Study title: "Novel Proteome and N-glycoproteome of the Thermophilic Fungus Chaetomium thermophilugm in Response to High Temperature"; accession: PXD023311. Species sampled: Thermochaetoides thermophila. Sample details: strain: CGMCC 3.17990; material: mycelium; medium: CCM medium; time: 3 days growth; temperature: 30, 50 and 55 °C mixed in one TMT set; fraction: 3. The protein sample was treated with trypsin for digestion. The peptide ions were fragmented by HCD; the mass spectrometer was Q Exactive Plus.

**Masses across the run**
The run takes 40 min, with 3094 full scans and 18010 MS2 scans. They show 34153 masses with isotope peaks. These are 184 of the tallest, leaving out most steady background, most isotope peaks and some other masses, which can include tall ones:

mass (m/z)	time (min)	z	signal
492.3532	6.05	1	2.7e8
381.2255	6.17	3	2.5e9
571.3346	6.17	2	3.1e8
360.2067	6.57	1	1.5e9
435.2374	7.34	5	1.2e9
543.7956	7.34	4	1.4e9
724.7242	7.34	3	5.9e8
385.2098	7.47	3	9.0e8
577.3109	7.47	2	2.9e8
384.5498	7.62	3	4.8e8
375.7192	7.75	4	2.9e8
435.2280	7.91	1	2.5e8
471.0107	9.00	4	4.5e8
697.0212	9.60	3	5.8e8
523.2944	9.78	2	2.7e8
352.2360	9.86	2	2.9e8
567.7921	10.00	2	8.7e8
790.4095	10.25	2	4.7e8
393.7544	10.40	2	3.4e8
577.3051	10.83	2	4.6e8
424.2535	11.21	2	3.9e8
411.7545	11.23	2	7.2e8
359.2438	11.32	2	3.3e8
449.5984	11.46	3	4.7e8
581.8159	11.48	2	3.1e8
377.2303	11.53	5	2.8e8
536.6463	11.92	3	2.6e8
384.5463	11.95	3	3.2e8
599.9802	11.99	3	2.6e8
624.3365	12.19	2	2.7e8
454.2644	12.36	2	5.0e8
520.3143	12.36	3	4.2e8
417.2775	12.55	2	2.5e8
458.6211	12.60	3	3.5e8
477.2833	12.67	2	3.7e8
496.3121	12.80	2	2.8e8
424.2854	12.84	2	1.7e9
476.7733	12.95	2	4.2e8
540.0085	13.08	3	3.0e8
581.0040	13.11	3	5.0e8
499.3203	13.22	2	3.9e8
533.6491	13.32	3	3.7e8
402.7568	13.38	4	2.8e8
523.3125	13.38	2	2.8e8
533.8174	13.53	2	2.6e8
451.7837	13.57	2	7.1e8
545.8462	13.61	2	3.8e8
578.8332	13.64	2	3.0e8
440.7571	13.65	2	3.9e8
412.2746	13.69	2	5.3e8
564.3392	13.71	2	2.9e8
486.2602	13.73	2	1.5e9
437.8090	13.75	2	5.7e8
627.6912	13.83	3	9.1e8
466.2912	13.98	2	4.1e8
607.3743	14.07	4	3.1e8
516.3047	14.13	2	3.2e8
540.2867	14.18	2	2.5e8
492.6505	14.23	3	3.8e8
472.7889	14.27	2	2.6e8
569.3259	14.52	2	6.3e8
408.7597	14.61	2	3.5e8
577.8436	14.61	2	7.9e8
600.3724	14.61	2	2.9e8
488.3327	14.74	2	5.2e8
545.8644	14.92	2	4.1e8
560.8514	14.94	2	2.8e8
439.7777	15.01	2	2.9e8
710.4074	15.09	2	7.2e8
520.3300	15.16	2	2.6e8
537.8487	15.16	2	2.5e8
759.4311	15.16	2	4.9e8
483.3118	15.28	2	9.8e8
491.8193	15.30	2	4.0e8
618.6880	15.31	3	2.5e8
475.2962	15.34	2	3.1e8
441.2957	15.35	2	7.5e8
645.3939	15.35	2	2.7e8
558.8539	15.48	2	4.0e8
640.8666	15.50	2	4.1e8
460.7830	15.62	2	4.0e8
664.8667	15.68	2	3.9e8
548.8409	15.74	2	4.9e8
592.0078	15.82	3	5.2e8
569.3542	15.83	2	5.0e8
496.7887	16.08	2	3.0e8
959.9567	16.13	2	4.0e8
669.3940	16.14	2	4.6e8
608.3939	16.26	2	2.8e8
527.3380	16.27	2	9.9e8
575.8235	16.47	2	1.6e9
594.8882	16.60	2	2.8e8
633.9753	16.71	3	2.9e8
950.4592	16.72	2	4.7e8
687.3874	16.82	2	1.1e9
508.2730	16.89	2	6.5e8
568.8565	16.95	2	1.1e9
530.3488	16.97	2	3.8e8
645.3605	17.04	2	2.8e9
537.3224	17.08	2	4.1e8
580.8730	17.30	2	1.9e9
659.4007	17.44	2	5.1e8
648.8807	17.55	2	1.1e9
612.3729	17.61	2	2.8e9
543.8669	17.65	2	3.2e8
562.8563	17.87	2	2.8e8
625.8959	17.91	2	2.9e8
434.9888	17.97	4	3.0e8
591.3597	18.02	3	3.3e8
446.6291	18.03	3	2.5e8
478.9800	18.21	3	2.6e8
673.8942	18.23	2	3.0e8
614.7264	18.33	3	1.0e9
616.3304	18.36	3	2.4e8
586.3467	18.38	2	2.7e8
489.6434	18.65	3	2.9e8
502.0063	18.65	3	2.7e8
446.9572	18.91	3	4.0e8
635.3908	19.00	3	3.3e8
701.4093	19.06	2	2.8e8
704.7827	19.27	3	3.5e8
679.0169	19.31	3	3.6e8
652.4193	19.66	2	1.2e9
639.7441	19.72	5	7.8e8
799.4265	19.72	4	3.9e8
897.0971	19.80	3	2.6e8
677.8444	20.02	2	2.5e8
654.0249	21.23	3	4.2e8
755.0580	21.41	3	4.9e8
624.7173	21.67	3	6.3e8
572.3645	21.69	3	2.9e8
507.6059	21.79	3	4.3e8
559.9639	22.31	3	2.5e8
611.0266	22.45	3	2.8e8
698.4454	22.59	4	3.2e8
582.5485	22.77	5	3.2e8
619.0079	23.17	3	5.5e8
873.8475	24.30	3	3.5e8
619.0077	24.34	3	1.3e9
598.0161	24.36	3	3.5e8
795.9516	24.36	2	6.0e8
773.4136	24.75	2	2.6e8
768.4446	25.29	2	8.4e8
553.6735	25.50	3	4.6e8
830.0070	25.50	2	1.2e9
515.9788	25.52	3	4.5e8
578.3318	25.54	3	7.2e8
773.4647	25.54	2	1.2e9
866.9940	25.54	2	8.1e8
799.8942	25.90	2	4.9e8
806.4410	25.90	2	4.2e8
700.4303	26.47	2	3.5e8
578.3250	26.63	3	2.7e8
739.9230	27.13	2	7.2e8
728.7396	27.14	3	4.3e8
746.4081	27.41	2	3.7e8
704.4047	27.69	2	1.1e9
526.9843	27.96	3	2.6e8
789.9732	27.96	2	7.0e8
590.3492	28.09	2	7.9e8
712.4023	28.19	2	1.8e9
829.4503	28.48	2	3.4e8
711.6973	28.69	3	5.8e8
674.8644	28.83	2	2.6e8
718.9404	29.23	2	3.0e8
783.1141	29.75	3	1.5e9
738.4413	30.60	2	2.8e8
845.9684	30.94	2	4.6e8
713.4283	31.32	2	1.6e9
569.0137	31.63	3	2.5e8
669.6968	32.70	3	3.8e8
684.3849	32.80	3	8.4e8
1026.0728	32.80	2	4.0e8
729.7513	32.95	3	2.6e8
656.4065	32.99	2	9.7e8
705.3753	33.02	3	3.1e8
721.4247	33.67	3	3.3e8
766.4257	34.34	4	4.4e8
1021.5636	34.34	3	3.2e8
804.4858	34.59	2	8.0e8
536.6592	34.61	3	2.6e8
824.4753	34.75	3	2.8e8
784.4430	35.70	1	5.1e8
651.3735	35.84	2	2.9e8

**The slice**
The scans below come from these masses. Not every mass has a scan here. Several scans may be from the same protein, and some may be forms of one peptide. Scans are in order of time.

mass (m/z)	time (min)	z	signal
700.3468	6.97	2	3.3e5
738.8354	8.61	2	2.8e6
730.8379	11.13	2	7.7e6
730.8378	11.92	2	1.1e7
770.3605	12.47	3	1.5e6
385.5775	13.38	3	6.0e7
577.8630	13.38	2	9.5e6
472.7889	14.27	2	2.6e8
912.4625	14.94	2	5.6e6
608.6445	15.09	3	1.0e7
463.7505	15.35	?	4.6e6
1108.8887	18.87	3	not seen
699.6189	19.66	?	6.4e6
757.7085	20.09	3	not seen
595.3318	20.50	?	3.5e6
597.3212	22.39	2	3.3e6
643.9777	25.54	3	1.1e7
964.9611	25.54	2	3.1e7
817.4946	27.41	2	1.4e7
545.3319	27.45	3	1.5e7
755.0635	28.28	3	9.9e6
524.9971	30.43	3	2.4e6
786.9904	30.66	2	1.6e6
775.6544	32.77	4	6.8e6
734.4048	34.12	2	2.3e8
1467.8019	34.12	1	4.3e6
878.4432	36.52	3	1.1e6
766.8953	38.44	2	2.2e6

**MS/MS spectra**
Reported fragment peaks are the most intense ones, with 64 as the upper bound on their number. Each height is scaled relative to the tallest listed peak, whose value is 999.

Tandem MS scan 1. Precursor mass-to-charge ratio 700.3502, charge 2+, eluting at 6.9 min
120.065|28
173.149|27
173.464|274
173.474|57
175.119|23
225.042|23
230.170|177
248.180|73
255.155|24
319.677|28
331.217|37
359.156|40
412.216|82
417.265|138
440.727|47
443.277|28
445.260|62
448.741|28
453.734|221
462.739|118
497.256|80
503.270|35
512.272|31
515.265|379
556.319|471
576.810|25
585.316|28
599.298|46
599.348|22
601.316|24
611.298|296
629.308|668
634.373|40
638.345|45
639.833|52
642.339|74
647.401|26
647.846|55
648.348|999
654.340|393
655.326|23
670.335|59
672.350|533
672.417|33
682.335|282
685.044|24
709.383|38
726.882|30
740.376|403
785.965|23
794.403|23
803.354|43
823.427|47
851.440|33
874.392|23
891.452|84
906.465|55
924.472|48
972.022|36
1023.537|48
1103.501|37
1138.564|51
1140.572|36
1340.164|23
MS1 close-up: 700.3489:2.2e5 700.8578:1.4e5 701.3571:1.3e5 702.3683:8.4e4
Peak identities: -
ID: unassigned

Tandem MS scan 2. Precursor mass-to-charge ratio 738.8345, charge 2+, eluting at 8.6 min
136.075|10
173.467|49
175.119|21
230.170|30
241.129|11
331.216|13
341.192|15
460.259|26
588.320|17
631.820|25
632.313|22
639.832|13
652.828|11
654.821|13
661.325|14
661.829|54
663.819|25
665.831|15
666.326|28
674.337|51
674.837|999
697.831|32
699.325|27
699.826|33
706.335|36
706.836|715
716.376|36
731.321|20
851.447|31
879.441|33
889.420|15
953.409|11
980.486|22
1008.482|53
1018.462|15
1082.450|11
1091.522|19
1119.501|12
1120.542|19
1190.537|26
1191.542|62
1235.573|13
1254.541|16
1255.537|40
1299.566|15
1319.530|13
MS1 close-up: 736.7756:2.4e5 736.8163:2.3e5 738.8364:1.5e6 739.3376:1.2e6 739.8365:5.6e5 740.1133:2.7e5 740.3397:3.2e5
Peak identities:
m/z 706.836: precursor-CH4SO^2
m/z 1008.482: b6
m/z 716.376: b4
m/z 879.441: b5
m/z 851.447: a5
m/z 230.170: intact tag
m/z 460.259: b2
m/z 980.486: a6
m/z 175.119: y1
m/z 1091.522: b7-CH4SO
m/z 588.320: b3
m/z 331.216: b1
m/z 953.409: y7-CH4SO
m/z 1082.450: y8-CH4SO
m/z 136.075: imm. Y
ID: [TMT6plex]-TEQQYEM[Oxidation]M[Oxidation]R
ID confidence: strong

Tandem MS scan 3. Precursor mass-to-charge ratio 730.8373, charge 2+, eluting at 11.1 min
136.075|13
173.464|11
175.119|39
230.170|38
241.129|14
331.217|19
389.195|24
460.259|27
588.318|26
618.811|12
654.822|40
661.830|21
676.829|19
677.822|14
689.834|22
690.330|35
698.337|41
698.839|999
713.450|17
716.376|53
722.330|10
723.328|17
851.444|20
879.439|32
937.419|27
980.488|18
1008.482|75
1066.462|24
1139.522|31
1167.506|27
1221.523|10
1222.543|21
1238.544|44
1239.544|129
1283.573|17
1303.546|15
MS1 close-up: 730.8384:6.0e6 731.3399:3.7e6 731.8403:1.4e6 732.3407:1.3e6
Relative to scan 2, the neutral mass is about 15.99 Da lighter. Shared peaks include scan 2's b1, b2, b3, b4, b5, b6 and y1.
Peak identities:
m/z 698.839: precursor-CH4SO^2
m/z 1008.482: b6
m/z 716.376: b4
m/z 175.119: y1
m/z 230.170: intact tag
m/z 879.439: b5
m/z 1139.522: b7
m/z 937.419: y7-CH4SO
m/z 460.259: b2
m/z 588.318: b3
m/z 1066.462: y8-CH4SO
m/z 389.195: y3-CH4SO
m/z 851.444: a5
m/z 331.217: b1
m/z 980.488: a6
m/z 136.075: imm. Y
m/z 722.330: precursor-NH3^2
ID: [TMT6plex]-TEQQYEMM[Oxidation]R
ID confidence: strong
Alternatives: [TMT6plex]-TEQQYEM[Oxidation]MR (very weak)
The fragments leave the site open.

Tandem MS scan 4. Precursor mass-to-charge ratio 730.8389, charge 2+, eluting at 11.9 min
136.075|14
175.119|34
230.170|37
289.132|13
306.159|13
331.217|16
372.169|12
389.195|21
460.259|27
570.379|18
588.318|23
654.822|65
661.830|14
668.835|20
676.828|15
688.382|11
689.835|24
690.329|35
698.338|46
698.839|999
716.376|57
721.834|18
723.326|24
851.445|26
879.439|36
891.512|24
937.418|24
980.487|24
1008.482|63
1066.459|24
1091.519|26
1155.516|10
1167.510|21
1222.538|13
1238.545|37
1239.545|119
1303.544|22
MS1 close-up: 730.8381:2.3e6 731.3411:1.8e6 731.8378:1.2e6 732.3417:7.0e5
The same precursor as scan 3. A modification may sit on another residue here, which would move the fragments between the two sites. Recurring here: that scan's b1, b2, b3, b4, b5, b6 and y1.
Peak identities:
m/z 698.839: precursor-CH4SO^2
m/z 1008.482: b6
m/z 716.376: b4
m/z 230.170: intact tag
m/z 879.439: b5
m/z 175.119: y1
m/z 460.259: b2
m/z 1091.519: b7-CH4SO
m/z 851.445: a5
m/z 980.487: a6
m/z 937.418: y7-CH4SO
m/z 1066.459: y8-CH4SO
m/z 588.318: b3
m/z 389.195: y3-CH4SO
m/z 721.834: precursor-H2O^2
m/z 331.217: b1
m/z 136.075: imm. Y
m/z 289.132: y2-NH3
m/z 306.159: y2
m/z 688.382: a4
m/z 1155.516: b7
ID: [TMT6plex]-TEQQYEM[Oxidation]MR
ID confidence: very strong

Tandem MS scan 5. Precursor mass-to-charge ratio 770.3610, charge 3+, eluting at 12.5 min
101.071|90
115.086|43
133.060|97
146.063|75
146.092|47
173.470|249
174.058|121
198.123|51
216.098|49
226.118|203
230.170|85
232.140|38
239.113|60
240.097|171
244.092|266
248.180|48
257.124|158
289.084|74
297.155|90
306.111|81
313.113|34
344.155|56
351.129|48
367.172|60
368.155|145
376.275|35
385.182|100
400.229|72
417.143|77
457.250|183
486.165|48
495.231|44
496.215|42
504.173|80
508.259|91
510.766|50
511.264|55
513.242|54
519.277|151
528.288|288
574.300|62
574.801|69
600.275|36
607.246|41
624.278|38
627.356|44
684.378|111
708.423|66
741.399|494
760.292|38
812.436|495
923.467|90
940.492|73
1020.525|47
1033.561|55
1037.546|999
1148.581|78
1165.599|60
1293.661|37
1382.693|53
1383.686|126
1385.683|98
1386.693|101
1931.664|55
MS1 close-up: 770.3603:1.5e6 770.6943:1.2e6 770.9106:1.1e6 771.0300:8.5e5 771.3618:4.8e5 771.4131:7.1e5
Peak identities:
m/z 1037.546: y12
m/z 812.436: y10
m/z 741.399: y9
m/z 528.288: y6
m/z 244.092: int. DQ
m/z 226.118: int. QP
m/z 457.250: y5
m/z 257.124: int. QQ
m/z 519.277: y12^2
m/z 174.058: b1
m/z 684.378: y8
m/z 385.182: int. QQQ
m/z 101.071: imm. Q
m/z 923.467: y11-NH3
m/z 297.155: int. PQA
m/z 504.173: b4
m/z 1148.581: y13-NH3
m/z 417.143: b3
m/z 146.063: a1
m/z 289.084: b2
m/z 940.492: y11
m/z 400.229: y4
m/z 1165.599: y13
m/z 344.155: int. QSQ
m/z 511.264: y6-NH3
m/z 513.242: int. QQQQ
m/z 198.123: int. QP-CO
m/z 510.766: y12-NH3^2
m/z 216.098: int. QS
m/z 486.165: b4-H2O
m/z 1020.525: y12-NH3
m/z 627.356: y7
m/z 232.140: y2
m/z 760.292: b6
m/z 1293.661: y14
ID: [Acetyl]-MDQSQQQQQQPQAGGVAGPAGR
ID confidence: very strong

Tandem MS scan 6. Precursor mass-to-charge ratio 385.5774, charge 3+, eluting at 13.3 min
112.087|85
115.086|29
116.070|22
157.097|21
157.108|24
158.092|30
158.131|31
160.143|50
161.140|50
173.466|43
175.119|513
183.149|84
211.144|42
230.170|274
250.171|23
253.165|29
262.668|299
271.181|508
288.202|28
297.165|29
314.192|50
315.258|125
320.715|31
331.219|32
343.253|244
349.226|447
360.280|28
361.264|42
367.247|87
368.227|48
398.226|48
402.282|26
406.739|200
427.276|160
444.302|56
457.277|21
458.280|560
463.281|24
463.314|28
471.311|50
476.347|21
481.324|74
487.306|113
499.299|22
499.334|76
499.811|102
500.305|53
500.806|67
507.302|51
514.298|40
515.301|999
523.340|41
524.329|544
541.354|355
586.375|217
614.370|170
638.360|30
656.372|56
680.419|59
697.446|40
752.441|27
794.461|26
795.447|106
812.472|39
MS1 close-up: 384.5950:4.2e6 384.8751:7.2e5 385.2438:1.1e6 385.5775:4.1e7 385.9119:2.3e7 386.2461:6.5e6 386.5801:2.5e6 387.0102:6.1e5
Peak identities:
m/z 515.301: b3
m/z 458.280: b2
m/z 524.329: y4-NH3
m/z 175.119: y1
m/z 271.181: y4^2
m/z 349.226: y6^2
m/z 541.354: y4
m/z 262.668: y4-NH3^2
m/z 230.170: intact tag
m/z 343.253: b1
m/z 586.375: a4
m/z 406.739: y7^2
m/z 614.370: b4
m/z 427.276: y3-NH3
m/z 315.258: a1
m/z 487.306: a3
m/z 795.447: y7-NH3
m/z 367.247: int. PLR
m/z 112.087: imm. R-NH3
m/z 183.149: int. PL-CO
m/z 680.419: y6-NH3
m/z 444.302: y3
m/z 314.192: y2-NH3
m/z 398.226: y7-NH3^2
m/z 211.144: int. PL
m/z 697.446: y6
m/z 812.472: y7
m/z 331.219: y2
m/z 320.715: y5^2
m/z 158.092: y1-NH3
m/z 157.108: y1-H2O
m/z 157.097: int. GV
ID: [TMT6plex]-IN[Deamidated]GVPLRR
ID confidence: very strong

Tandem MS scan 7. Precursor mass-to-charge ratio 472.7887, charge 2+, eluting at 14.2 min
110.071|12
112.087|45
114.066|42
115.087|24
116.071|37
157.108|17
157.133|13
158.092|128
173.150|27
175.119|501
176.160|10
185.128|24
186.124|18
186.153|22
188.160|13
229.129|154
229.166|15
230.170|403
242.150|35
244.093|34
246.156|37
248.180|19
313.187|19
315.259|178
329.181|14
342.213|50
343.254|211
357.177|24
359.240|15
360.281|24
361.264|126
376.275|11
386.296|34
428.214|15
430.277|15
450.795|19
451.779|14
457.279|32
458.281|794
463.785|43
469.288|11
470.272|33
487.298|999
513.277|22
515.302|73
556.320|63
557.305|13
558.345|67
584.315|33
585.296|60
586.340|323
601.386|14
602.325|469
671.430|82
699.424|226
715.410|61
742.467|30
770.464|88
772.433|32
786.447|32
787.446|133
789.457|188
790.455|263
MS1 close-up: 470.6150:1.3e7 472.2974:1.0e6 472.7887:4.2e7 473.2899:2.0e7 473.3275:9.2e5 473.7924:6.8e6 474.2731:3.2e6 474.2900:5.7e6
Peak identities:
m/z 487.298: y5
m/z 458.281: b2
m/z 175.119: y1
m/z 602.325: y6
m/z 230.170: intact tag
m/z 586.340: b4
m/z 699.424: b5
m/z 343.254: b1
m/z 315.259: a1
m/z 229.129: y2-NH3
m/z 158.092: y1-NH3
m/z 770.464: b6
m/z 671.430: a5
m/z 558.345: a4
m/z 585.296: y6-NH3
m/z 342.213: y3-NH3
m/z 112.087: imm. R-NH3
m/z 463.785: precursor-H2O^2
m/z 246.156: y2
m/z 242.150: int. AGL
m/z 244.093: int. DAG
m/z 584.315: y6-H2O
m/z 470.272: y5-NH3
m/z 742.467: a6
m/z 357.177: int. DAGL
m/z 185.128: int. LA
m/z 313.187: int. AGLA
m/z 157.108: y1-H2O
m/z 359.240: y3
m/z 157.133: int. LA-CO
ID: [TMT6plex]-IDAGLAR
ID confidence: moderate
Alternatives: [TMT6plex]-IDGALAR (very weak)
These differ by one swap of neighbours.

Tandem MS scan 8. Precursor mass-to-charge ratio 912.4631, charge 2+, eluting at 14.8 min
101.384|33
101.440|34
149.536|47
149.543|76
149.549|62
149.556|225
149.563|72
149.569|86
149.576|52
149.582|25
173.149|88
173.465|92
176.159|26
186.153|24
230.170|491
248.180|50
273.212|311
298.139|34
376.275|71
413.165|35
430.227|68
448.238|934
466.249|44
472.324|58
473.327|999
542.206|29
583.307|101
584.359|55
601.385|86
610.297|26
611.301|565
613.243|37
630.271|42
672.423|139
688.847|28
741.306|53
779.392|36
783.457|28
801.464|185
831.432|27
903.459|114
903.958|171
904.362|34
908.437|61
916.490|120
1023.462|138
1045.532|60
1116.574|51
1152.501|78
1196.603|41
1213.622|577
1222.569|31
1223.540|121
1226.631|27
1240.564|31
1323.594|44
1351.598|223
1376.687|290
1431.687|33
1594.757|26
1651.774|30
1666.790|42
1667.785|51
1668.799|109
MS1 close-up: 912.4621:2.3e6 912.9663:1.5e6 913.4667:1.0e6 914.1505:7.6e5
Peak identities:
m/z 473.327: y2
m/z 448.238: b1
m/z 1213.622: y9
m/z 611.301: b2
m/z 230.170: intact tag
m/z 1376.687: y10
m/z 1351.598: b9
m/z 801.464: y5
m/z 903.958: precursor-NH3^2
m/z 672.423: y4
m/z 1023.462: b6
m/z 1223.540: b8
m/z 916.490: y6
m/z 903.459: precursor-H2O^2
m/z 583.307: a2
m/z 601.385: y3
m/z 1152.501: b7
m/z 376.275: y1
m/z 908.437: b5
m/z 1045.532: y7
m/z 584.359: y3-NH3
m/z 1116.574: y8
m/z 1196.603: y9-NH3
m/z 613.243: int. PAEDEA
m/z 779.392: b4
m/z 413.165: int. PAED
m/z 298.139: int. PAE
m/z 542.206: int. PAEDE
m/z 688.847: y10^2
m/z 783.457: y5-H2O
ID: [TMT6plex]-W[Dioxidation]YPAEDEAQPK[TMT6plex]
ID confidence: strong

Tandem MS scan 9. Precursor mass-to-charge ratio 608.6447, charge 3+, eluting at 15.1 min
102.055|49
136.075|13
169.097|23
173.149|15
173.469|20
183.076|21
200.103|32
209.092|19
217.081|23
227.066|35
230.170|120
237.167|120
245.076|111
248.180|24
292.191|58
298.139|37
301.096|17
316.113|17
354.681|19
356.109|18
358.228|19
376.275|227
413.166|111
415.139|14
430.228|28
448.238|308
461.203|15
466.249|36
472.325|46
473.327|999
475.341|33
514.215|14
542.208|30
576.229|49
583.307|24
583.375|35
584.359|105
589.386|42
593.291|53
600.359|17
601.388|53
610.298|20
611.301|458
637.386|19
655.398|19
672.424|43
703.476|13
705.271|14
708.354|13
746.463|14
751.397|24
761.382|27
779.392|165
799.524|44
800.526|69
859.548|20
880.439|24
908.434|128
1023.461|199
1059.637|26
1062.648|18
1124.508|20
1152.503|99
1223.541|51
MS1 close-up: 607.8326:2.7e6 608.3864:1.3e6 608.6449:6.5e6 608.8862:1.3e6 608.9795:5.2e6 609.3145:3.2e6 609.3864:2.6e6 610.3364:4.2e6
Same neutral mass as scan 8, in a different charge state and at about the same time. Shared peaks include scan 8's b5, b6, b7, b8, y1, y2, y3 and y4.
Peak identities:
m/z 473.327: y2
m/z 611.301: b2
m/z 448.238: b1
m/z 376.275: y1
m/z 1023.461: b6
m/z 779.392: b4
m/z 908.434: b5
m/z 230.170: intact tag
m/z 237.167: y2^2
m/z 245.076: int. ED
m/z 413.166: int. PAED
m/z 584.359: y3-NH3
m/z 1152.503: b7
m/z 593.291: b2-H2O
m/z 601.388: y3
m/z 1223.541: b8
m/z 102.055: imm. E
m/z 672.424: y4
m/z 298.139: int. PAE
m/z 227.066: int. ED-H2O
m/z 583.375: y3-H2O
m/z 200.103: int. AQ
m/z 542.208: int. PAEDE
m/z 761.382: b4-H2O
m/z 751.397: a4
m/z 583.307: a2
m/z 880.439: a5
m/z 169.097: int. PA
m/z 217.081: int. ED-CO
m/z 1124.508: a7
m/z 655.398: y4-NH3
m/z 316.113: int. AED
m/z 461.203: int. YPAE
m/z 136.075: imm. Y
m/z 708.354: b3
ID: [TMT6plex]-W[Dioxidation]YPAEDEAQPK[TMT6plex]
ID confidence: strong

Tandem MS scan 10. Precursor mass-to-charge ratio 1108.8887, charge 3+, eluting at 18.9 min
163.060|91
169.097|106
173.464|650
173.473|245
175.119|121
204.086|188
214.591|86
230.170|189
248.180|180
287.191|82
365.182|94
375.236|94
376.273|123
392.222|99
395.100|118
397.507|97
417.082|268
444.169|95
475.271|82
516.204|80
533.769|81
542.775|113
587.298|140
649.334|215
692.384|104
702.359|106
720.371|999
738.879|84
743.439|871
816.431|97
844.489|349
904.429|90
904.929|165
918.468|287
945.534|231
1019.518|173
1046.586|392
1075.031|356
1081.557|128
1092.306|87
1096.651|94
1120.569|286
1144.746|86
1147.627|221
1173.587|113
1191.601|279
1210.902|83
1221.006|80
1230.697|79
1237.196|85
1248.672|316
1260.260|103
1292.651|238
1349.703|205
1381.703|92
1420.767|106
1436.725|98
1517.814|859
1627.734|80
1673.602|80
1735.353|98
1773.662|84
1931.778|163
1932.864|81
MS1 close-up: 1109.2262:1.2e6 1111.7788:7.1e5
Peak identities:
m/z 720.371: b6
m/z 743.439: y7
m/z 1517.814: y15
m/z 1046.586: y10
m/z 844.489: y8
m/z 1248.672: y12
m/z 918.468: b8
m/z 1120.569: b10
m/z 1191.601: b11
m/z 1292.651: b12
m/z 945.534: y9
m/z 1147.627: y11
m/z 649.334: b5
m/z 230.170: intact tag
m/z 1019.518: b9
m/z 175.119: y1
m/z 1173.587: b11-H2O
m/z 169.097: int. AP
m/z 1420.767: y14
m/z 702.359: b6-H2O
m/z 375.236: y3
m/z 287.191: b1
m/z 475.271: b3
ID: [TMT6plex]-GSTSSAPTTTATGSENQPATTTTTTPSLASLR
ID confidence: very strong

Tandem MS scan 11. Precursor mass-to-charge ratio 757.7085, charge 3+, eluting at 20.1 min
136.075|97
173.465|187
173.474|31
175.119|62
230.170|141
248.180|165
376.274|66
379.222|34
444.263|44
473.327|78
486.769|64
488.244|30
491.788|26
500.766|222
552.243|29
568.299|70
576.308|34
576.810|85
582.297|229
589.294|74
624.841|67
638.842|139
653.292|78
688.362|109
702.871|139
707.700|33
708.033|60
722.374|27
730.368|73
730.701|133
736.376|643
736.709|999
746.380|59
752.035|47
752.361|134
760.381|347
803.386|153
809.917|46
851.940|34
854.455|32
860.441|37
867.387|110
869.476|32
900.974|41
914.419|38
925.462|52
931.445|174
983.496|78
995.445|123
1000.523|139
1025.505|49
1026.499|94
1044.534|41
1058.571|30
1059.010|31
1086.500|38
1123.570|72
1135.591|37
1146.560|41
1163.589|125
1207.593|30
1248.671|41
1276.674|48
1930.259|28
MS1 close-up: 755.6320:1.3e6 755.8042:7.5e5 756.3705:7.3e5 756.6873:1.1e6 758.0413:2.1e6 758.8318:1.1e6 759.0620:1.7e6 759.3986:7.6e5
Peak identities:
m/z 736.709: precursor-CH4SO^3 iso1
m/z 736.376: precursor-CH4SO^3
m/z 760.381: b11^2
m/z 582.297: b8^2
m/z 500.766: b7^2
m/z 931.445: y8-CH4SO
m/z 803.386: y7-CH4SO
m/z 230.170: intact tag
m/z 638.842: b9^2
m/z 1000.523: b7
m/z 702.871: b10^2
m/z 752.361: y6
m/z 1163.589: b8
m/z 995.445: y8
m/z 867.387: y7
m/z 688.362: y6-CH4SO
m/z 136.075: imm. Y
m/z 653.292: y5
m/z 983.496: b7-NH3
m/z 589.294: y5-CH4SO
m/z 175.119: y1
m/z 1276.674: b9
m/z 752.035: precursor-NH3^3
m/z 809.917: b12^2
m/z 1248.671: a9
m/z 1044.534: y9-CH4SO
m/z 1146.560: b8-NH3
m/z 1135.591: a8
m/z 860.441: b13^2
m/z 379.222: b4^2
m/z 854.455: b6-NH3
m/z 1207.593: y10-CH4SO
m/z 488.244: y4-CH4SO
m/z 552.243: y4
ID: [TMT6plex]-LREEGGEYIQDVTEM[Oxidation]TR
ID confidence: very strong

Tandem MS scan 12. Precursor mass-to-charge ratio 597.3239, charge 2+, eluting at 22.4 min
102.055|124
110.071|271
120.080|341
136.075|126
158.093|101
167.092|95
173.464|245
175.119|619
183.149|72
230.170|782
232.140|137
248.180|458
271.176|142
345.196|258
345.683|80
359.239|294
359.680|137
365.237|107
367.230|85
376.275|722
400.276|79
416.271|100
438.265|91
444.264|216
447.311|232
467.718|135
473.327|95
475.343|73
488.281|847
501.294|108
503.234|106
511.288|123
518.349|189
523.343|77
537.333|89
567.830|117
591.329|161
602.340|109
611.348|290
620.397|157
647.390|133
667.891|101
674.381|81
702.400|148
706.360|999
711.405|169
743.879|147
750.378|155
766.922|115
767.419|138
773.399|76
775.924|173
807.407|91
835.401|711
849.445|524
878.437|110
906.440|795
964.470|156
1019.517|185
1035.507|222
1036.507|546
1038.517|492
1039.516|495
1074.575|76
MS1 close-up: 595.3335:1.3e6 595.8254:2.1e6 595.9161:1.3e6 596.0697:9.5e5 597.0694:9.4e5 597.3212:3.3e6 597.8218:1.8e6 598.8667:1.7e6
Peak identities:
m/z 706.360: b4
m/z 488.281: y4
m/z 906.440: b6
m/z 230.170: intact tag
m/z 835.401: b5
m/z 175.119: y1
m/z 849.445: y7
m/z 120.080: imm. F
m/z 359.239: y3
m/z 345.196: b1
m/z 444.264: b2
m/z 1019.517: b7
m/z 591.329: b3
m/z 750.378: y6
m/z 271.176: y2-NH3
m/z 102.055: imm. E
m/z 158.093: y1-NH3
m/z 416.271: a2
m/z 807.407: a5
ID: [TMT6plex]-DVFDEAIR
ID confidence: strong

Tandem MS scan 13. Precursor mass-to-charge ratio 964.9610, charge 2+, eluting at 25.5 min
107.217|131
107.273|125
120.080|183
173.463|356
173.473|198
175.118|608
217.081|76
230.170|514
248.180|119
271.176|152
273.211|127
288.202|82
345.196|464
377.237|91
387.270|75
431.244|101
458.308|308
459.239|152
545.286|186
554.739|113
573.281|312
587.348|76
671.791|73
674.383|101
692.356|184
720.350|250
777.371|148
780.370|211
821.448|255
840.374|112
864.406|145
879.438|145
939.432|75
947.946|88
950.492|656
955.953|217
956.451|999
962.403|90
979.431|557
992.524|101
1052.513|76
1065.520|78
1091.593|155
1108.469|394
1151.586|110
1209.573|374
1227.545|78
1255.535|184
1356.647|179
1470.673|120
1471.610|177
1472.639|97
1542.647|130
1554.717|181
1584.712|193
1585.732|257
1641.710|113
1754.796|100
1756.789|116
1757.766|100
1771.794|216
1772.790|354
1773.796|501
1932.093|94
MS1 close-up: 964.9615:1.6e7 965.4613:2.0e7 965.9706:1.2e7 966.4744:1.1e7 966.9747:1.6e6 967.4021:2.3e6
Peak identities:
m/z 956.451: precursor-NH3^2
m/z 950.492: y8
m/z 175.118: y1
m/z 979.431: b7
m/z 230.170: intact tag
m/z 345.196: b1
m/z 1108.469: b8
m/z 1209.573: y11
m/z 573.281: b3
m/z 458.308: y4
m/z 821.448: y7
m/z 720.350: b4
m/z 955.953: precursor-H2O^2
m/z 1584.712: y14
m/z 545.286: a3
m/z 692.356: a4
m/z 1255.535: b9
m/z 120.080: imm. F
m/z 1356.647: y12
m/z 1471.610: b11
m/z 459.239: b2
m/z 271.176: y2-NH3
m/z 777.371: b5
m/z 864.406: b6
m/z 1542.647: b12
m/z 1470.673: y13
m/z 1641.710: b13
m/z 674.383: y6
m/z 431.244: a2
m/z 1754.796: b14
m/z 962.403: b7-NH3
m/z 288.202: y2
m/z 1227.545: a9
m/z 1065.520: y9
m/z 217.081: int. SE
m/z 587.348: y5
m/z 387.270: y3
ID: [TMT6plex]-DNNFGSDEFSEAVLR
ID confidence: very strong

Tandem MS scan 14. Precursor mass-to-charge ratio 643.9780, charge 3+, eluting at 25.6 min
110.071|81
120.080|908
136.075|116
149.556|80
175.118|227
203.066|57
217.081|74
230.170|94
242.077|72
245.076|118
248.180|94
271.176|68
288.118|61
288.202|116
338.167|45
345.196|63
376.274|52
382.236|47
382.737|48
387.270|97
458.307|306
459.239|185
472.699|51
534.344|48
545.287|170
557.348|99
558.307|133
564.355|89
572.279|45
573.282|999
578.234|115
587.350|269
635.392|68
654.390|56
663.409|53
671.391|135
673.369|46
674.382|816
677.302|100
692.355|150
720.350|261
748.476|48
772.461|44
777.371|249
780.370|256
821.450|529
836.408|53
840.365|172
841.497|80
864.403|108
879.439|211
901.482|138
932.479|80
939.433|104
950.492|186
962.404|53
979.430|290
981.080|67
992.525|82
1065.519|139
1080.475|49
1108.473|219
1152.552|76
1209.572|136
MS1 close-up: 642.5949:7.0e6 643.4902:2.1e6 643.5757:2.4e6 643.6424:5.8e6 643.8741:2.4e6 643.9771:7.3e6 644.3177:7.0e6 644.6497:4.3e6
Peak identities:
m/z 573.282: b3
m/z 120.080: imm. F
m/z 674.382: y6
m/z 821.450: y7
m/z 458.307: y4
m/z 979.430: b7
m/z 587.350: y5
m/z 720.350: b4
m/z 777.371: b5
m/z 175.118: y1
m/z 1108.473: b8
m/z 950.492: y8
m/z 459.239: b2
m/z 545.287: a3
m/z 692.355: a4
m/z 1065.519: y9
m/z 1209.572: y11
m/z 245.076: int. DE
m/z 288.202: y2
m/z 864.403: b6
m/z 387.270: y3
m/z 230.170: intact tag
m/z 932.479: y8-H2O
m/z 1152.552: y10
m/z 217.081: int. SE
m/z 271.176: y2-NH3
m/z 345.196: b1
m/z 288.118: int. SEA
m/z 203.066: int. SD
m/z 836.408: a6
m/z 962.404: b7-NH3
m/z 1080.475: a8
ID: [TMT6plex]-DNNFGSDEFSEAVLR with an M+1 precursor
ID confidence: very strong

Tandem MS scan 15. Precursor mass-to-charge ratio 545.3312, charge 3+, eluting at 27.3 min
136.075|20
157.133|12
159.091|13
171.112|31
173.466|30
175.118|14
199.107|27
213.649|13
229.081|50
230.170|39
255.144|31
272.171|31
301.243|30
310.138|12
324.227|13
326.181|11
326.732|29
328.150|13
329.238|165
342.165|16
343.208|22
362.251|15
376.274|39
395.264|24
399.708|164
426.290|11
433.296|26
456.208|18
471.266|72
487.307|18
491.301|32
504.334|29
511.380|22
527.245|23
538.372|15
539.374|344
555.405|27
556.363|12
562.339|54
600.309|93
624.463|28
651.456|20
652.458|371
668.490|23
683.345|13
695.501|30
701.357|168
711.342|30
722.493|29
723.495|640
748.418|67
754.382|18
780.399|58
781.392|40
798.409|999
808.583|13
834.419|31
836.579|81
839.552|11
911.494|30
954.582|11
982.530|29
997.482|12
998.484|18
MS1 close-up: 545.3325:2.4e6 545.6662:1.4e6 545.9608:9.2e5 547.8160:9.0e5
Peak identities:
m/z 798.409: y7
m/z 723.495: b5
m/z 652.458: b4
m/z 539.374: b3
m/z 701.357: y6
m/z 329.238: b1
m/z 399.708: y7^2
m/z 600.309: y5
m/z 836.579: b6
m/z 471.266: y4
m/z 780.399: y7-H2O
m/z 230.170: intact tag
m/z 255.144: y2-NH3
m/z 272.171: y2
m/z 171.112: int. PT-CO
m/z 695.501: a5
m/z 911.494: y8
m/z 301.243: a1
m/z 982.530: y9
m/z 624.463: a4
m/z 199.107: int. PT
m/z 395.264: int. PLIA
m/z 527.245: int. PTEQA
m/z 511.380: a3
m/z 343.208: y3
m/z 456.208: int. PTEQ
m/z 175.118: y1
m/z 328.150: int. PTE
m/z 808.583: a6
m/z 324.227: int. PLI
m/z 683.345: y6-H2O
m/z 310.138: int. PTE-H2O
m/z 326.181: y3-NH3
m/z 426.290: b2
ID: [TMT6plex]-VPLIAIPTEQAPR
ID confidence: very strong

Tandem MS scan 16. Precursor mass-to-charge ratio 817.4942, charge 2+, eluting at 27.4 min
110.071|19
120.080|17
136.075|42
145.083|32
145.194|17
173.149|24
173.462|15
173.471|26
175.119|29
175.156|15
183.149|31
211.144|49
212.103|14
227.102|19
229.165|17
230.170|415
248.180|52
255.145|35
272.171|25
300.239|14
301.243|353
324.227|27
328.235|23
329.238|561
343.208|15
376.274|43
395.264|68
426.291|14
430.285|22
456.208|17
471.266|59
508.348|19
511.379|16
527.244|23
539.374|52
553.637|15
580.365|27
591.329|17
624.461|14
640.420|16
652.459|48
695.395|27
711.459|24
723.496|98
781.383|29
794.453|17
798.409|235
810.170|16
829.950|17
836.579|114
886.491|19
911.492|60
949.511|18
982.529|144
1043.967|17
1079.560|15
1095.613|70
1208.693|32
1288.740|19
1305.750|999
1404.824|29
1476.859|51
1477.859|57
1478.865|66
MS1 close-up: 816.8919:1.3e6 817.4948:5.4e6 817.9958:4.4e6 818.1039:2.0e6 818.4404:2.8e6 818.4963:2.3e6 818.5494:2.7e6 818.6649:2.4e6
The same neutral mass as scan 15, in a different charge state and at about the same time. The peaks in common include scan 15's b6, y1, y2, y3, y4, y7, y8 and y9.
Peak identities:
m/z 1305.750: y12
m/z 329.238: b1
m/z 230.170: intact tag
m/z 301.243: a1
m/z 798.409: y7
m/z 982.529: y9
m/z 836.579: b6
m/z 723.496: b5
m/z 1095.613: y10
m/z 395.264: int. PLIA
m/z 911.492: y8
m/z 471.266: y4
m/z 539.374: b3
m/z 211.144: int. PL
m/z 652.459: b4
m/z 255.145: y2-NH3
m/z 1208.693: y11
m/z 183.149: int. PL-CO
m/z 175.119: y1
m/z 781.383: y7-NH3
m/z 324.227: int. PLI
m/z 272.171: y2
m/z 527.244: int. PTEQA
m/z 508.348: int. PLIAI
m/z 456.208: int. PTEQ
m/z 511.379: a3
m/z 343.208: y3
m/z 426.291: b2
m/z 624.461: a4
ID: [TMT6plex]-VPLIAIPTEQAPR
ID confidence: very strong

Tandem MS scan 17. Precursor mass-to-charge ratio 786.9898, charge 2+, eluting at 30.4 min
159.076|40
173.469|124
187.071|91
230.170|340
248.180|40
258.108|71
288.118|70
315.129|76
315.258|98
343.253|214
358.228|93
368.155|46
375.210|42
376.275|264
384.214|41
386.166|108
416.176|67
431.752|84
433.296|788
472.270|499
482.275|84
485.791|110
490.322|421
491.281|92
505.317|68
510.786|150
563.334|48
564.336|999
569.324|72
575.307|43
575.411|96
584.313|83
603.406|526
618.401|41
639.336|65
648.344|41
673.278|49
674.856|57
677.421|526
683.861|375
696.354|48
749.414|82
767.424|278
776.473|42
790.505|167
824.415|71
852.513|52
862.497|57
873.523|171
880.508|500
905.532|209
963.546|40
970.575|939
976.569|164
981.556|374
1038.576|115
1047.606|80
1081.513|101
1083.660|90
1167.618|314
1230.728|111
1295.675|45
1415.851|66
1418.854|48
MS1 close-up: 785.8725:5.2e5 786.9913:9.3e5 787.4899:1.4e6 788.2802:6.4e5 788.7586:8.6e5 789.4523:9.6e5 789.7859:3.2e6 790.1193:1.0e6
Peak identities:
m/z 970.575: y7
m/z 603.406: b3
m/z 490.322: b2
m/z 230.170: intact tag
m/z 376.275: y1
m/z 343.253: b1
m/z 873.523: y6
m/z 1230.728: y9
m/z 485.791: y7^2
m/z 315.258: a1
m/z 575.411: a3
m/z 1083.660: y8
m/z 505.317: y2
m/z 776.473: y5
m/z 618.401: y3
ID: [TMT6plex]-IFLPPSALEK[TMT6plex]
ID confidence: very strong

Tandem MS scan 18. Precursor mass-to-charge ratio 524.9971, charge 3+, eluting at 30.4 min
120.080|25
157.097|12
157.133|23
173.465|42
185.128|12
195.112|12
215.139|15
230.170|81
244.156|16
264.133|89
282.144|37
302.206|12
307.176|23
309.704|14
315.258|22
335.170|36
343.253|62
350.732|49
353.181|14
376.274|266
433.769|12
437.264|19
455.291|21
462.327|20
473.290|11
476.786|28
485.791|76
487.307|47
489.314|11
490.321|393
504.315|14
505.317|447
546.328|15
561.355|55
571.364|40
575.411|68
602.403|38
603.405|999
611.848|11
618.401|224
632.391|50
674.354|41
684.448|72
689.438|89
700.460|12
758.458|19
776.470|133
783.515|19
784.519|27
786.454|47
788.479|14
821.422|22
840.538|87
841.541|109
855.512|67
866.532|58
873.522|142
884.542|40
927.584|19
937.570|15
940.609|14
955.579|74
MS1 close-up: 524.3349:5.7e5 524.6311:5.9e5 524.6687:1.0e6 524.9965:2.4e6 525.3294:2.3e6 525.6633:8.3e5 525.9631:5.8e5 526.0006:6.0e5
The same neutral mass as scan 17, in a different charge state and at about the same time. Recurring here: that scan's b2, b3, y1, y2, y3, y5, y6 and y7^2.
Peak identities:
m/z 603.405: b3
m/z 505.317: y2
m/z 490.321: b2
m/z 376.274: y1
m/z 618.401: y3
m/z 873.522: y6
m/z 776.470: y5
m/z 689.438: y4
m/z 264.133: int. PPS-H2O
m/z 230.170: intact tag
m/z 485.791: y7^2
m/z 955.579: b7
m/z 575.411: a3
m/z 855.512: y6-H2O
m/z 343.253: b1
m/z 866.532: b6-H2O
m/z 487.307: y2-H2O
m/z 884.542: b6
m/z 282.144: int. PPS
m/z 476.786: y7-H2O^2
m/z 120.080: imm. F
m/z 157.133: int. AL-CO
m/z 315.258: a1
m/z 462.327: a2
m/z 758.458: y5-H2O
m/z 437.264: y6^2
m/z 927.584: a7
m/z 244.156: y2-H2O^2
m/z 937.570: b7-H2O
m/z 353.181: int. PPSA
m/z 309.704: y3^2
m/z 195.112: int. PP
m/z 185.128: int. AL
m/z 700.460: b4
ID: [TMT6plex]-IFLPPSALEK[TMT6plex]
ID confidence: very strong
Apparently also in the isolation window: [TMT6plex]-VLELVGVAANK[TMT6plex], charge 3, m/z 524.34; its peaks: y3 561.355, b3 571.364, y4 632.391, b4 684.448, b5 783.515, y6 788.479, b6 840.538

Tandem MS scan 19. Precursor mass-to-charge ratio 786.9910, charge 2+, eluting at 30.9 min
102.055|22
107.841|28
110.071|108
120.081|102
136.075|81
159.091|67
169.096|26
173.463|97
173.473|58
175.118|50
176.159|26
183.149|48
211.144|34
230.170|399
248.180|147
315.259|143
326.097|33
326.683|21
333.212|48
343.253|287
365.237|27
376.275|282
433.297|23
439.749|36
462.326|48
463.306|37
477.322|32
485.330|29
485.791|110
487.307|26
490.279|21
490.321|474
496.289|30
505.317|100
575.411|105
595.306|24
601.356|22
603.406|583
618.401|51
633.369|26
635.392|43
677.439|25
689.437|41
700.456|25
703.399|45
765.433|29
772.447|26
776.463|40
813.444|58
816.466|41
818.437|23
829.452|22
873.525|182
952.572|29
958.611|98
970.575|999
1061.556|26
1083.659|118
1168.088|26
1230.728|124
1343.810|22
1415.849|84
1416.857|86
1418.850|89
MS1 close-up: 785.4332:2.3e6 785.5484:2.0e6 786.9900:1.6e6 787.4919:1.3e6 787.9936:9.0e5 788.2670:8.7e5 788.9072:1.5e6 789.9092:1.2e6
The same neutral mass as scan 18, in a different charge state and at about the same time. Recurring here: scan 18's b4, y1, y2, y3, y4, y5, y6 and y7^2.
Peak identities:
m/z 970.575: y7
m/z 603.406: b3
m/z 490.321: b2
m/z 230.170: intact tag
m/z 343.253: b1
m/z 376.275: y1
m/z 873.525: y6
m/z 315.259: a1
m/z 1230.728: y9
m/z 1083.659: y8
m/z 485.791: y7^2
m/z 575.411: a3
m/z 120.081: imm. F
m/z 505.317: y2
m/z 618.401: y3
m/z 183.149: int. LP-CO
m/z 462.326: a2
m/z 689.437: y4
m/z 776.463: y5
m/z 211.144: int. LP
m/z 952.572: y7-H2O
m/z 487.307: y2-H2O
m/z 700.456: b4
m/z 595.306: int. PPSALE
m/z 102.055: imm. E
ID: [TMT6plex]-IFLPPSALEK[TMT6plex]
ID confidence: very strong

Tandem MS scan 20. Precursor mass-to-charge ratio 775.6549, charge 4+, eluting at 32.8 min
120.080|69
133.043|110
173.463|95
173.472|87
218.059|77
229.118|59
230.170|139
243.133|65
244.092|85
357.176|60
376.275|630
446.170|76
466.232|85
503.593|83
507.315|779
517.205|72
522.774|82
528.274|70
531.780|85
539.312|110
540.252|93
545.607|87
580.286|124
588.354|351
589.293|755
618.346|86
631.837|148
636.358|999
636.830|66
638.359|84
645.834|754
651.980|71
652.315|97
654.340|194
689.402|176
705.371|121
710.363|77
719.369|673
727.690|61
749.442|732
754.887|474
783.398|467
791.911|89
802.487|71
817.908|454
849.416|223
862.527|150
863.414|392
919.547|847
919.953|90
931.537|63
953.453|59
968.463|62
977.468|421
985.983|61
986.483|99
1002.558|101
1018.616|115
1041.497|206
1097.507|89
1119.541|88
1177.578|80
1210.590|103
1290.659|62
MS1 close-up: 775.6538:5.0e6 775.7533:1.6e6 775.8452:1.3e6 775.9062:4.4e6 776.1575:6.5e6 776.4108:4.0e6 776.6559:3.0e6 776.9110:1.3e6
Peak identities:
m/z 636.358: y3
m/z 919.547: y6
m/z 507.315: y2
m/z 589.293: b9^2
m/z 645.834: b10^2
m/z 749.442: y4
m/z 719.369: b11^2
m/z 376.275: y1
m/z 754.887: b12^2
m/z 783.398: b13^2
m/z 977.468: b16^2
m/z 863.414: b14^2
m/z 1041.497: b17^2
m/z 654.340: b4
m/z 862.527: y5
m/z 230.170: intact tag
m/z 580.286: b9-H2O^2
m/z 1018.616: y7
m/z 133.043: imm. C(cam)
m/z 539.312: b3
m/z 652.315: b16^3 iso1
m/z 919.953: b15^2
m/z 1119.541: b19^2
m/z 618.346: y3-H2O
m/z 244.092: int. DQ
m/z 531.780: b8^2
m/z 466.232: b7-H2O^2
m/z 503.593: b12^3
m/z 522.774: b8-H2O^2
m/z 1177.578: b9
m/z 710.363: b11-H2O^2
m/z 218.059: int. GC[Carbamidomethyl]
m/z 446.170: int. GC[Carbamidomethyl]LD
m/z 517.205: int. C[Carbamidomethyl]LDQ
m/z 651.980: b16^3
m/z 120.080: imm. F
m/z 636.830: b10-H2O^2
m/z 243.133: int. LE
m/z 1290.659: b10
m/z 968.463: b16-H2O^2
m/z 727.690: b18^3
m/z 357.176: int. LDQ
m/z 229.118: int. ID
ID: [TMT6plex]-TAHN[Deamidated]GHTIDIFAGC[Carbamidomethyl]LDQVGLLEMK[TMT6plex]
ID confidence: very strong

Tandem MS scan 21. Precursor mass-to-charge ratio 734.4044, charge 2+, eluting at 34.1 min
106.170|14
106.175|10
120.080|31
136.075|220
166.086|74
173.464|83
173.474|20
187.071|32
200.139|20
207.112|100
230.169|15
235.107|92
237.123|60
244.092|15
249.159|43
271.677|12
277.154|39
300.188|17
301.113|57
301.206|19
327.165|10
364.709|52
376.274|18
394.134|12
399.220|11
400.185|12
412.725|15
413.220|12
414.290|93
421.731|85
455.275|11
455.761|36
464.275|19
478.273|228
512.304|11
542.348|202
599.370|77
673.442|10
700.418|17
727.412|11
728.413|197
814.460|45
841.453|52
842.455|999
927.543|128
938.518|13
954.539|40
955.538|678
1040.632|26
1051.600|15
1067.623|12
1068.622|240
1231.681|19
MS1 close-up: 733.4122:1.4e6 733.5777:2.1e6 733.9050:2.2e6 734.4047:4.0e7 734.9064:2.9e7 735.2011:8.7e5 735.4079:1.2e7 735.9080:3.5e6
Peak identities:
m/z 842.455: b6
m/z 955.538: b7
m/z 1068.622: b8
m/z 136.075: imm. Y
m/z 542.348: b3
m/z 728.413: b5
m/z 927.543: a7
m/z 207.112: int. YA-CO
m/z 414.290: b2
m/z 235.107: int. YA
m/z 599.370: b4
m/z 166.086: y1
m/z 237.123: y2
m/z 301.113: int. GEN
m/z 814.460: a6
m/z 249.159: int. IY-CO
m/z 277.154: int. IY
m/z 187.071: int. GE
m/z 120.080: imm. F
m/z 1040.632: a8
m/z 1231.681: b9
m/z 301.206: b1
m/z 700.418: a5
m/z 230.169: intact tag
m/z 1051.600: b8-NH3
m/z 244.092: int. EN
m/z 938.518: b7-NH3
m/z 400.185: y3
ID: [TMT6plex]-AIQGENIIYAF
ID confidence: very strong

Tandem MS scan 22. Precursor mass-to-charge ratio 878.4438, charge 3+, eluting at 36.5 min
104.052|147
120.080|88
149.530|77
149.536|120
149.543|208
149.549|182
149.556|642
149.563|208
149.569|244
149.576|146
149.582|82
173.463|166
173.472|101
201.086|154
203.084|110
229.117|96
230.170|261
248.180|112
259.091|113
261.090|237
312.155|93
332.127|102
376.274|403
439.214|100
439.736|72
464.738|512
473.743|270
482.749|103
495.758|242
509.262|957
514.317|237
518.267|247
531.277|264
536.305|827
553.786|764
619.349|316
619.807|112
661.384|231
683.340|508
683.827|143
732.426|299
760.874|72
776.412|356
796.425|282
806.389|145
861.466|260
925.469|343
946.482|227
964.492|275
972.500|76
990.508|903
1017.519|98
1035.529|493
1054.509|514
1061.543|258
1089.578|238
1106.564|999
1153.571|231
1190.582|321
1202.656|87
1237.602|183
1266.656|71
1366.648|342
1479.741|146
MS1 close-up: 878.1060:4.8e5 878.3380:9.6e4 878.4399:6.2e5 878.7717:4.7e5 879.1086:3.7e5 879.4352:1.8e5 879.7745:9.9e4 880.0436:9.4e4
Peak identities:
m/z 1106.564: b9
m/z 990.508: y6-CH4SO
m/z 536.305: y2
m/z 1054.509: y6
m/z 683.340: y3
m/z 1035.529: b8
m/z 376.274: y1
m/z 776.412: b5
m/z 925.469: y5
m/z 1366.648: b11
m/z 732.426: y4-CH4SO
m/z 796.425: y4
m/z 964.492: b7
m/z 230.170: intact tag
m/z 861.466: y5-CH4SO
m/z 1089.578: y7-CH4SO
m/z 261.090: int. ME
m/z 514.317: b3
m/z 1153.571: y7
m/z 661.384: b4
m/z 946.482: b7-H2O
m/z 1237.602: b10
m/z 104.052: imm. M
m/z 1479.741: b12
m/z 259.091: int. EE
m/z 203.084: int. AM
m/z 332.127: int. AME
m/z 1017.519: b8-H2O
m/z 229.117: int. VE
m/z 120.080: imm. F
m/z 1202.656: y8-CH4SO
m/z 1266.656: y8
ID: [TMT6plex]-GNLFDTSAAMELVEELM[Oxidation]C[Carbamidomethyl]K[TMT6plex] with an M+1 precursor
ID confidence: very strong

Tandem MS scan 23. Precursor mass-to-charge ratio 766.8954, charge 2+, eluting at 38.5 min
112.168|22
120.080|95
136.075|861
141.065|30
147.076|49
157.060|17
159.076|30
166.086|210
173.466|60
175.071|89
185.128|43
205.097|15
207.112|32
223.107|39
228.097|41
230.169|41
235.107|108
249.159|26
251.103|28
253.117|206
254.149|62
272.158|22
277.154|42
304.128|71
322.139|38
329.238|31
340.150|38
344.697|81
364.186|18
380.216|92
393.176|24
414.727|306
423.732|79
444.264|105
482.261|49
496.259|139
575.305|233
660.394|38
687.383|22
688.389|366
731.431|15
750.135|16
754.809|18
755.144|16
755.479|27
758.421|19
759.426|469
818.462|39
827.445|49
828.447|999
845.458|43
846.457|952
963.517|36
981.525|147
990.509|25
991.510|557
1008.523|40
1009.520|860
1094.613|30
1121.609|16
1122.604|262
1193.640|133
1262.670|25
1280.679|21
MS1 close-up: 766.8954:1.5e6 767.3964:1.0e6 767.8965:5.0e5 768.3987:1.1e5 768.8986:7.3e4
Peak identities:
m/z 828.447: b6-H2O
m/z 846.457: b6
m/z 136.075: imm. Y
m/z 1009.520: b7
m/z 991.510: b7-H2O
m/z 759.426: b5
m/z 688.389: b4
m/z 1122.604: b8
m/z 575.305: b3
m/z 166.086: y1
m/z 253.117: y2
m/z 981.525: a7
m/z 1193.640: b9
m/z 235.107: y2-H2O
m/z 444.264: b2
m/z 120.080: imm. F
m/z 175.071: int. SS
m/z 254.149: int. LAS-H2O
m/z 147.076: int. SS-CO
m/z 185.128: int. LA
m/z 277.154: int. YL
m/z 230.169: intact tag
m/z 818.462: a6
m/z 223.107: int. SY-CO
m/z 660.394: a4
m/z 340.150: y3
m/z 322.139: y3-H2O
m/z 329.238: b1
m/z 159.076: int. AS
m/z 141.065: int. AS-H2O
m/z 1094.613: a8
m/z 251.103: int. SY
m/z 249.159: int. YL-CO
m/z 1262.670: b10-H2O
m/z 393.176: y4-H2O
m/z 272.158: int. LAS
m/z 1280.679: b10
m/z 364.186: int. SYL
m/z 157.060: int. SS-H2O
m/z 731.431: a5
ID: [TMT6plex]-VDMLASYLASSF
ID confidence: very strong

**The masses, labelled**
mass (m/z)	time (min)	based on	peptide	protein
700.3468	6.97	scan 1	unlabelled	-
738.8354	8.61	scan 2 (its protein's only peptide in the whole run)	[TMT6plex]-TEQQYEM[Oxidation]M[Oxidation]R	Glucanase (G0S9G3) (rests on one peptide)
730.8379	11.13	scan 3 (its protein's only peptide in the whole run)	[TMT6plex]-TEQQYEMM[Oxidation]R (site uncertain)	Glucanase (G0S9G3) (rests on one peptide)
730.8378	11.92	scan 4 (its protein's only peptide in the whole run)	[TMT6plex]-TEQQYEM[Oxidation]MR	Glucanase (G0S9G3) (rests on one peptide)
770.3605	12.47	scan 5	[Acetyl]-MDQSQQQQQQPQAGGVAGPAGR	RNB domain-containing protein (G0S7F4)
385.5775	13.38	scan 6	[TMT6plex]-IN[Deamidated]GVPLRR	60S ribosomal protein L6 (G0S0D6)
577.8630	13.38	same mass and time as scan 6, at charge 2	[TMT6plex]-IN[Deamidated]GVPLRR	60S ribosomal protein L6 (G0S0D6)
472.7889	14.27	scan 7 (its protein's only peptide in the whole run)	[TMT6plex]-IDAGLAR (uncertain)	Putative GTPase activating protein (G0SE54), if the peptide is right (rests on one peptide)
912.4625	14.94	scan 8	[TMT6plex]-W[Dioxidation]YPAEDEAQPK[TMT6plex]	60S ribosomal protein L6 (G0S0D6)
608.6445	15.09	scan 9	[TMT6plex]-W[Dioxidation]YPAEDEAQPK[TMT6plex]	60S ribosomal protein L6 (G0S0D6)
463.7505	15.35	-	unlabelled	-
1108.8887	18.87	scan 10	[TMT6plex]-GSTSSAPTTTATGSENQPATTTTTTPSLASLR	RNB domain-containing protein (G0S7F4)
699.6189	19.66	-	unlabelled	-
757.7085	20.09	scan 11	[TMT6plex]-LREEGGEYIQDVTEM[Oxidation]TR	RNB domain-containing protein (G0S7F4)
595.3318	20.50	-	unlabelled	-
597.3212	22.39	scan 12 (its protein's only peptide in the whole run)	[TMT6plex]-DVFDEAIR	Peroxisomal ATPase PEX1 (G0RZG1) (rests on one peptide)
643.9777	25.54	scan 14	[TMT6plex]-DNNFGSDEFSEAVLR with an M+1 precursor	RNB domain-containing protein (G0S7F4)
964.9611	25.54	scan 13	[TMT6plex]-DNNFGSDEFSEAVLR	RNB domain-containing protein (G0S7F4)
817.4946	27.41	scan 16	[TMT6plex]-VPLIAIPTEQAPR	RNB domain-containing protein (G0S7F4)
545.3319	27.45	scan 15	[TMT6plex]-VPLIAIPTEQAPR	RNB domain-containing protein (G0S7F4)
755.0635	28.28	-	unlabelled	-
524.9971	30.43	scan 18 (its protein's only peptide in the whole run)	[TMT6plex]-IFLPPSALEK[TMT6plex]	Putative ubiquitin fusion degradation protein (G0RYC4) (rests on one peptide)
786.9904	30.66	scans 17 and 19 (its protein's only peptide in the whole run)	[TMT6plex]-IFLPPSALEK[TMT6plex]	Putative ubiquitin fusion degradation protein (G0RYC4) (rests on one peptide)
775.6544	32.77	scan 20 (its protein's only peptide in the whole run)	[TMT6plex]-TAHN[Deamidated]GHTIDIFAGC[Carbamidomethyl]LDQVGLLEMK[TMT6plex]	Protein transport protein SEC23 (G0SGH7) (rests on one peptide)
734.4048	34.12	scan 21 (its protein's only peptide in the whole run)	[TMT6plex]-AIQGENIIYAF	40S ribosomal protein S21-like protein (G0SI21) (rests on one peptide)
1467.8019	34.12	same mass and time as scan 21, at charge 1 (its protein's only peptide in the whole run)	[TMT6plex]-AIQGENIIYAF	40S ribosomal protein S21-like protein (G0SI21) (rests on one peptide)
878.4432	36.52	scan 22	[TMT6plex]-GNLFDTSAAMELVEELM[Oxidation]C[Carbamidomethyl]K[TMT6plex] with an M+1 precursor	RNB domain-containing protein (G0S7F4)
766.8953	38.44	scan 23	[TMT6plex]-VDMLASYLASSF	60S ribosomal protein L6 (G0S0D6)

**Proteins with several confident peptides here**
- Scans 5, 10, 11, 13, 14, 15, 16 and 22: 6 peptides of RNB domain-containing protein (CTHT_0027950, G0S7F4, Chaetomium thermophilum). These scans cover residues 1-22, 219-250, 631-643, 695-709, 918-936 and 1306-1322 of its 1348 residues.
- Scans 6, 8, 9 and 23: 3 peptides of 60S ribosomal protein L6 (CTHT_0009640, G0S0D6, Chaetomium thermophilum). These scans cover residues 27-37, 89-96 and 176-187 of its 200 residues.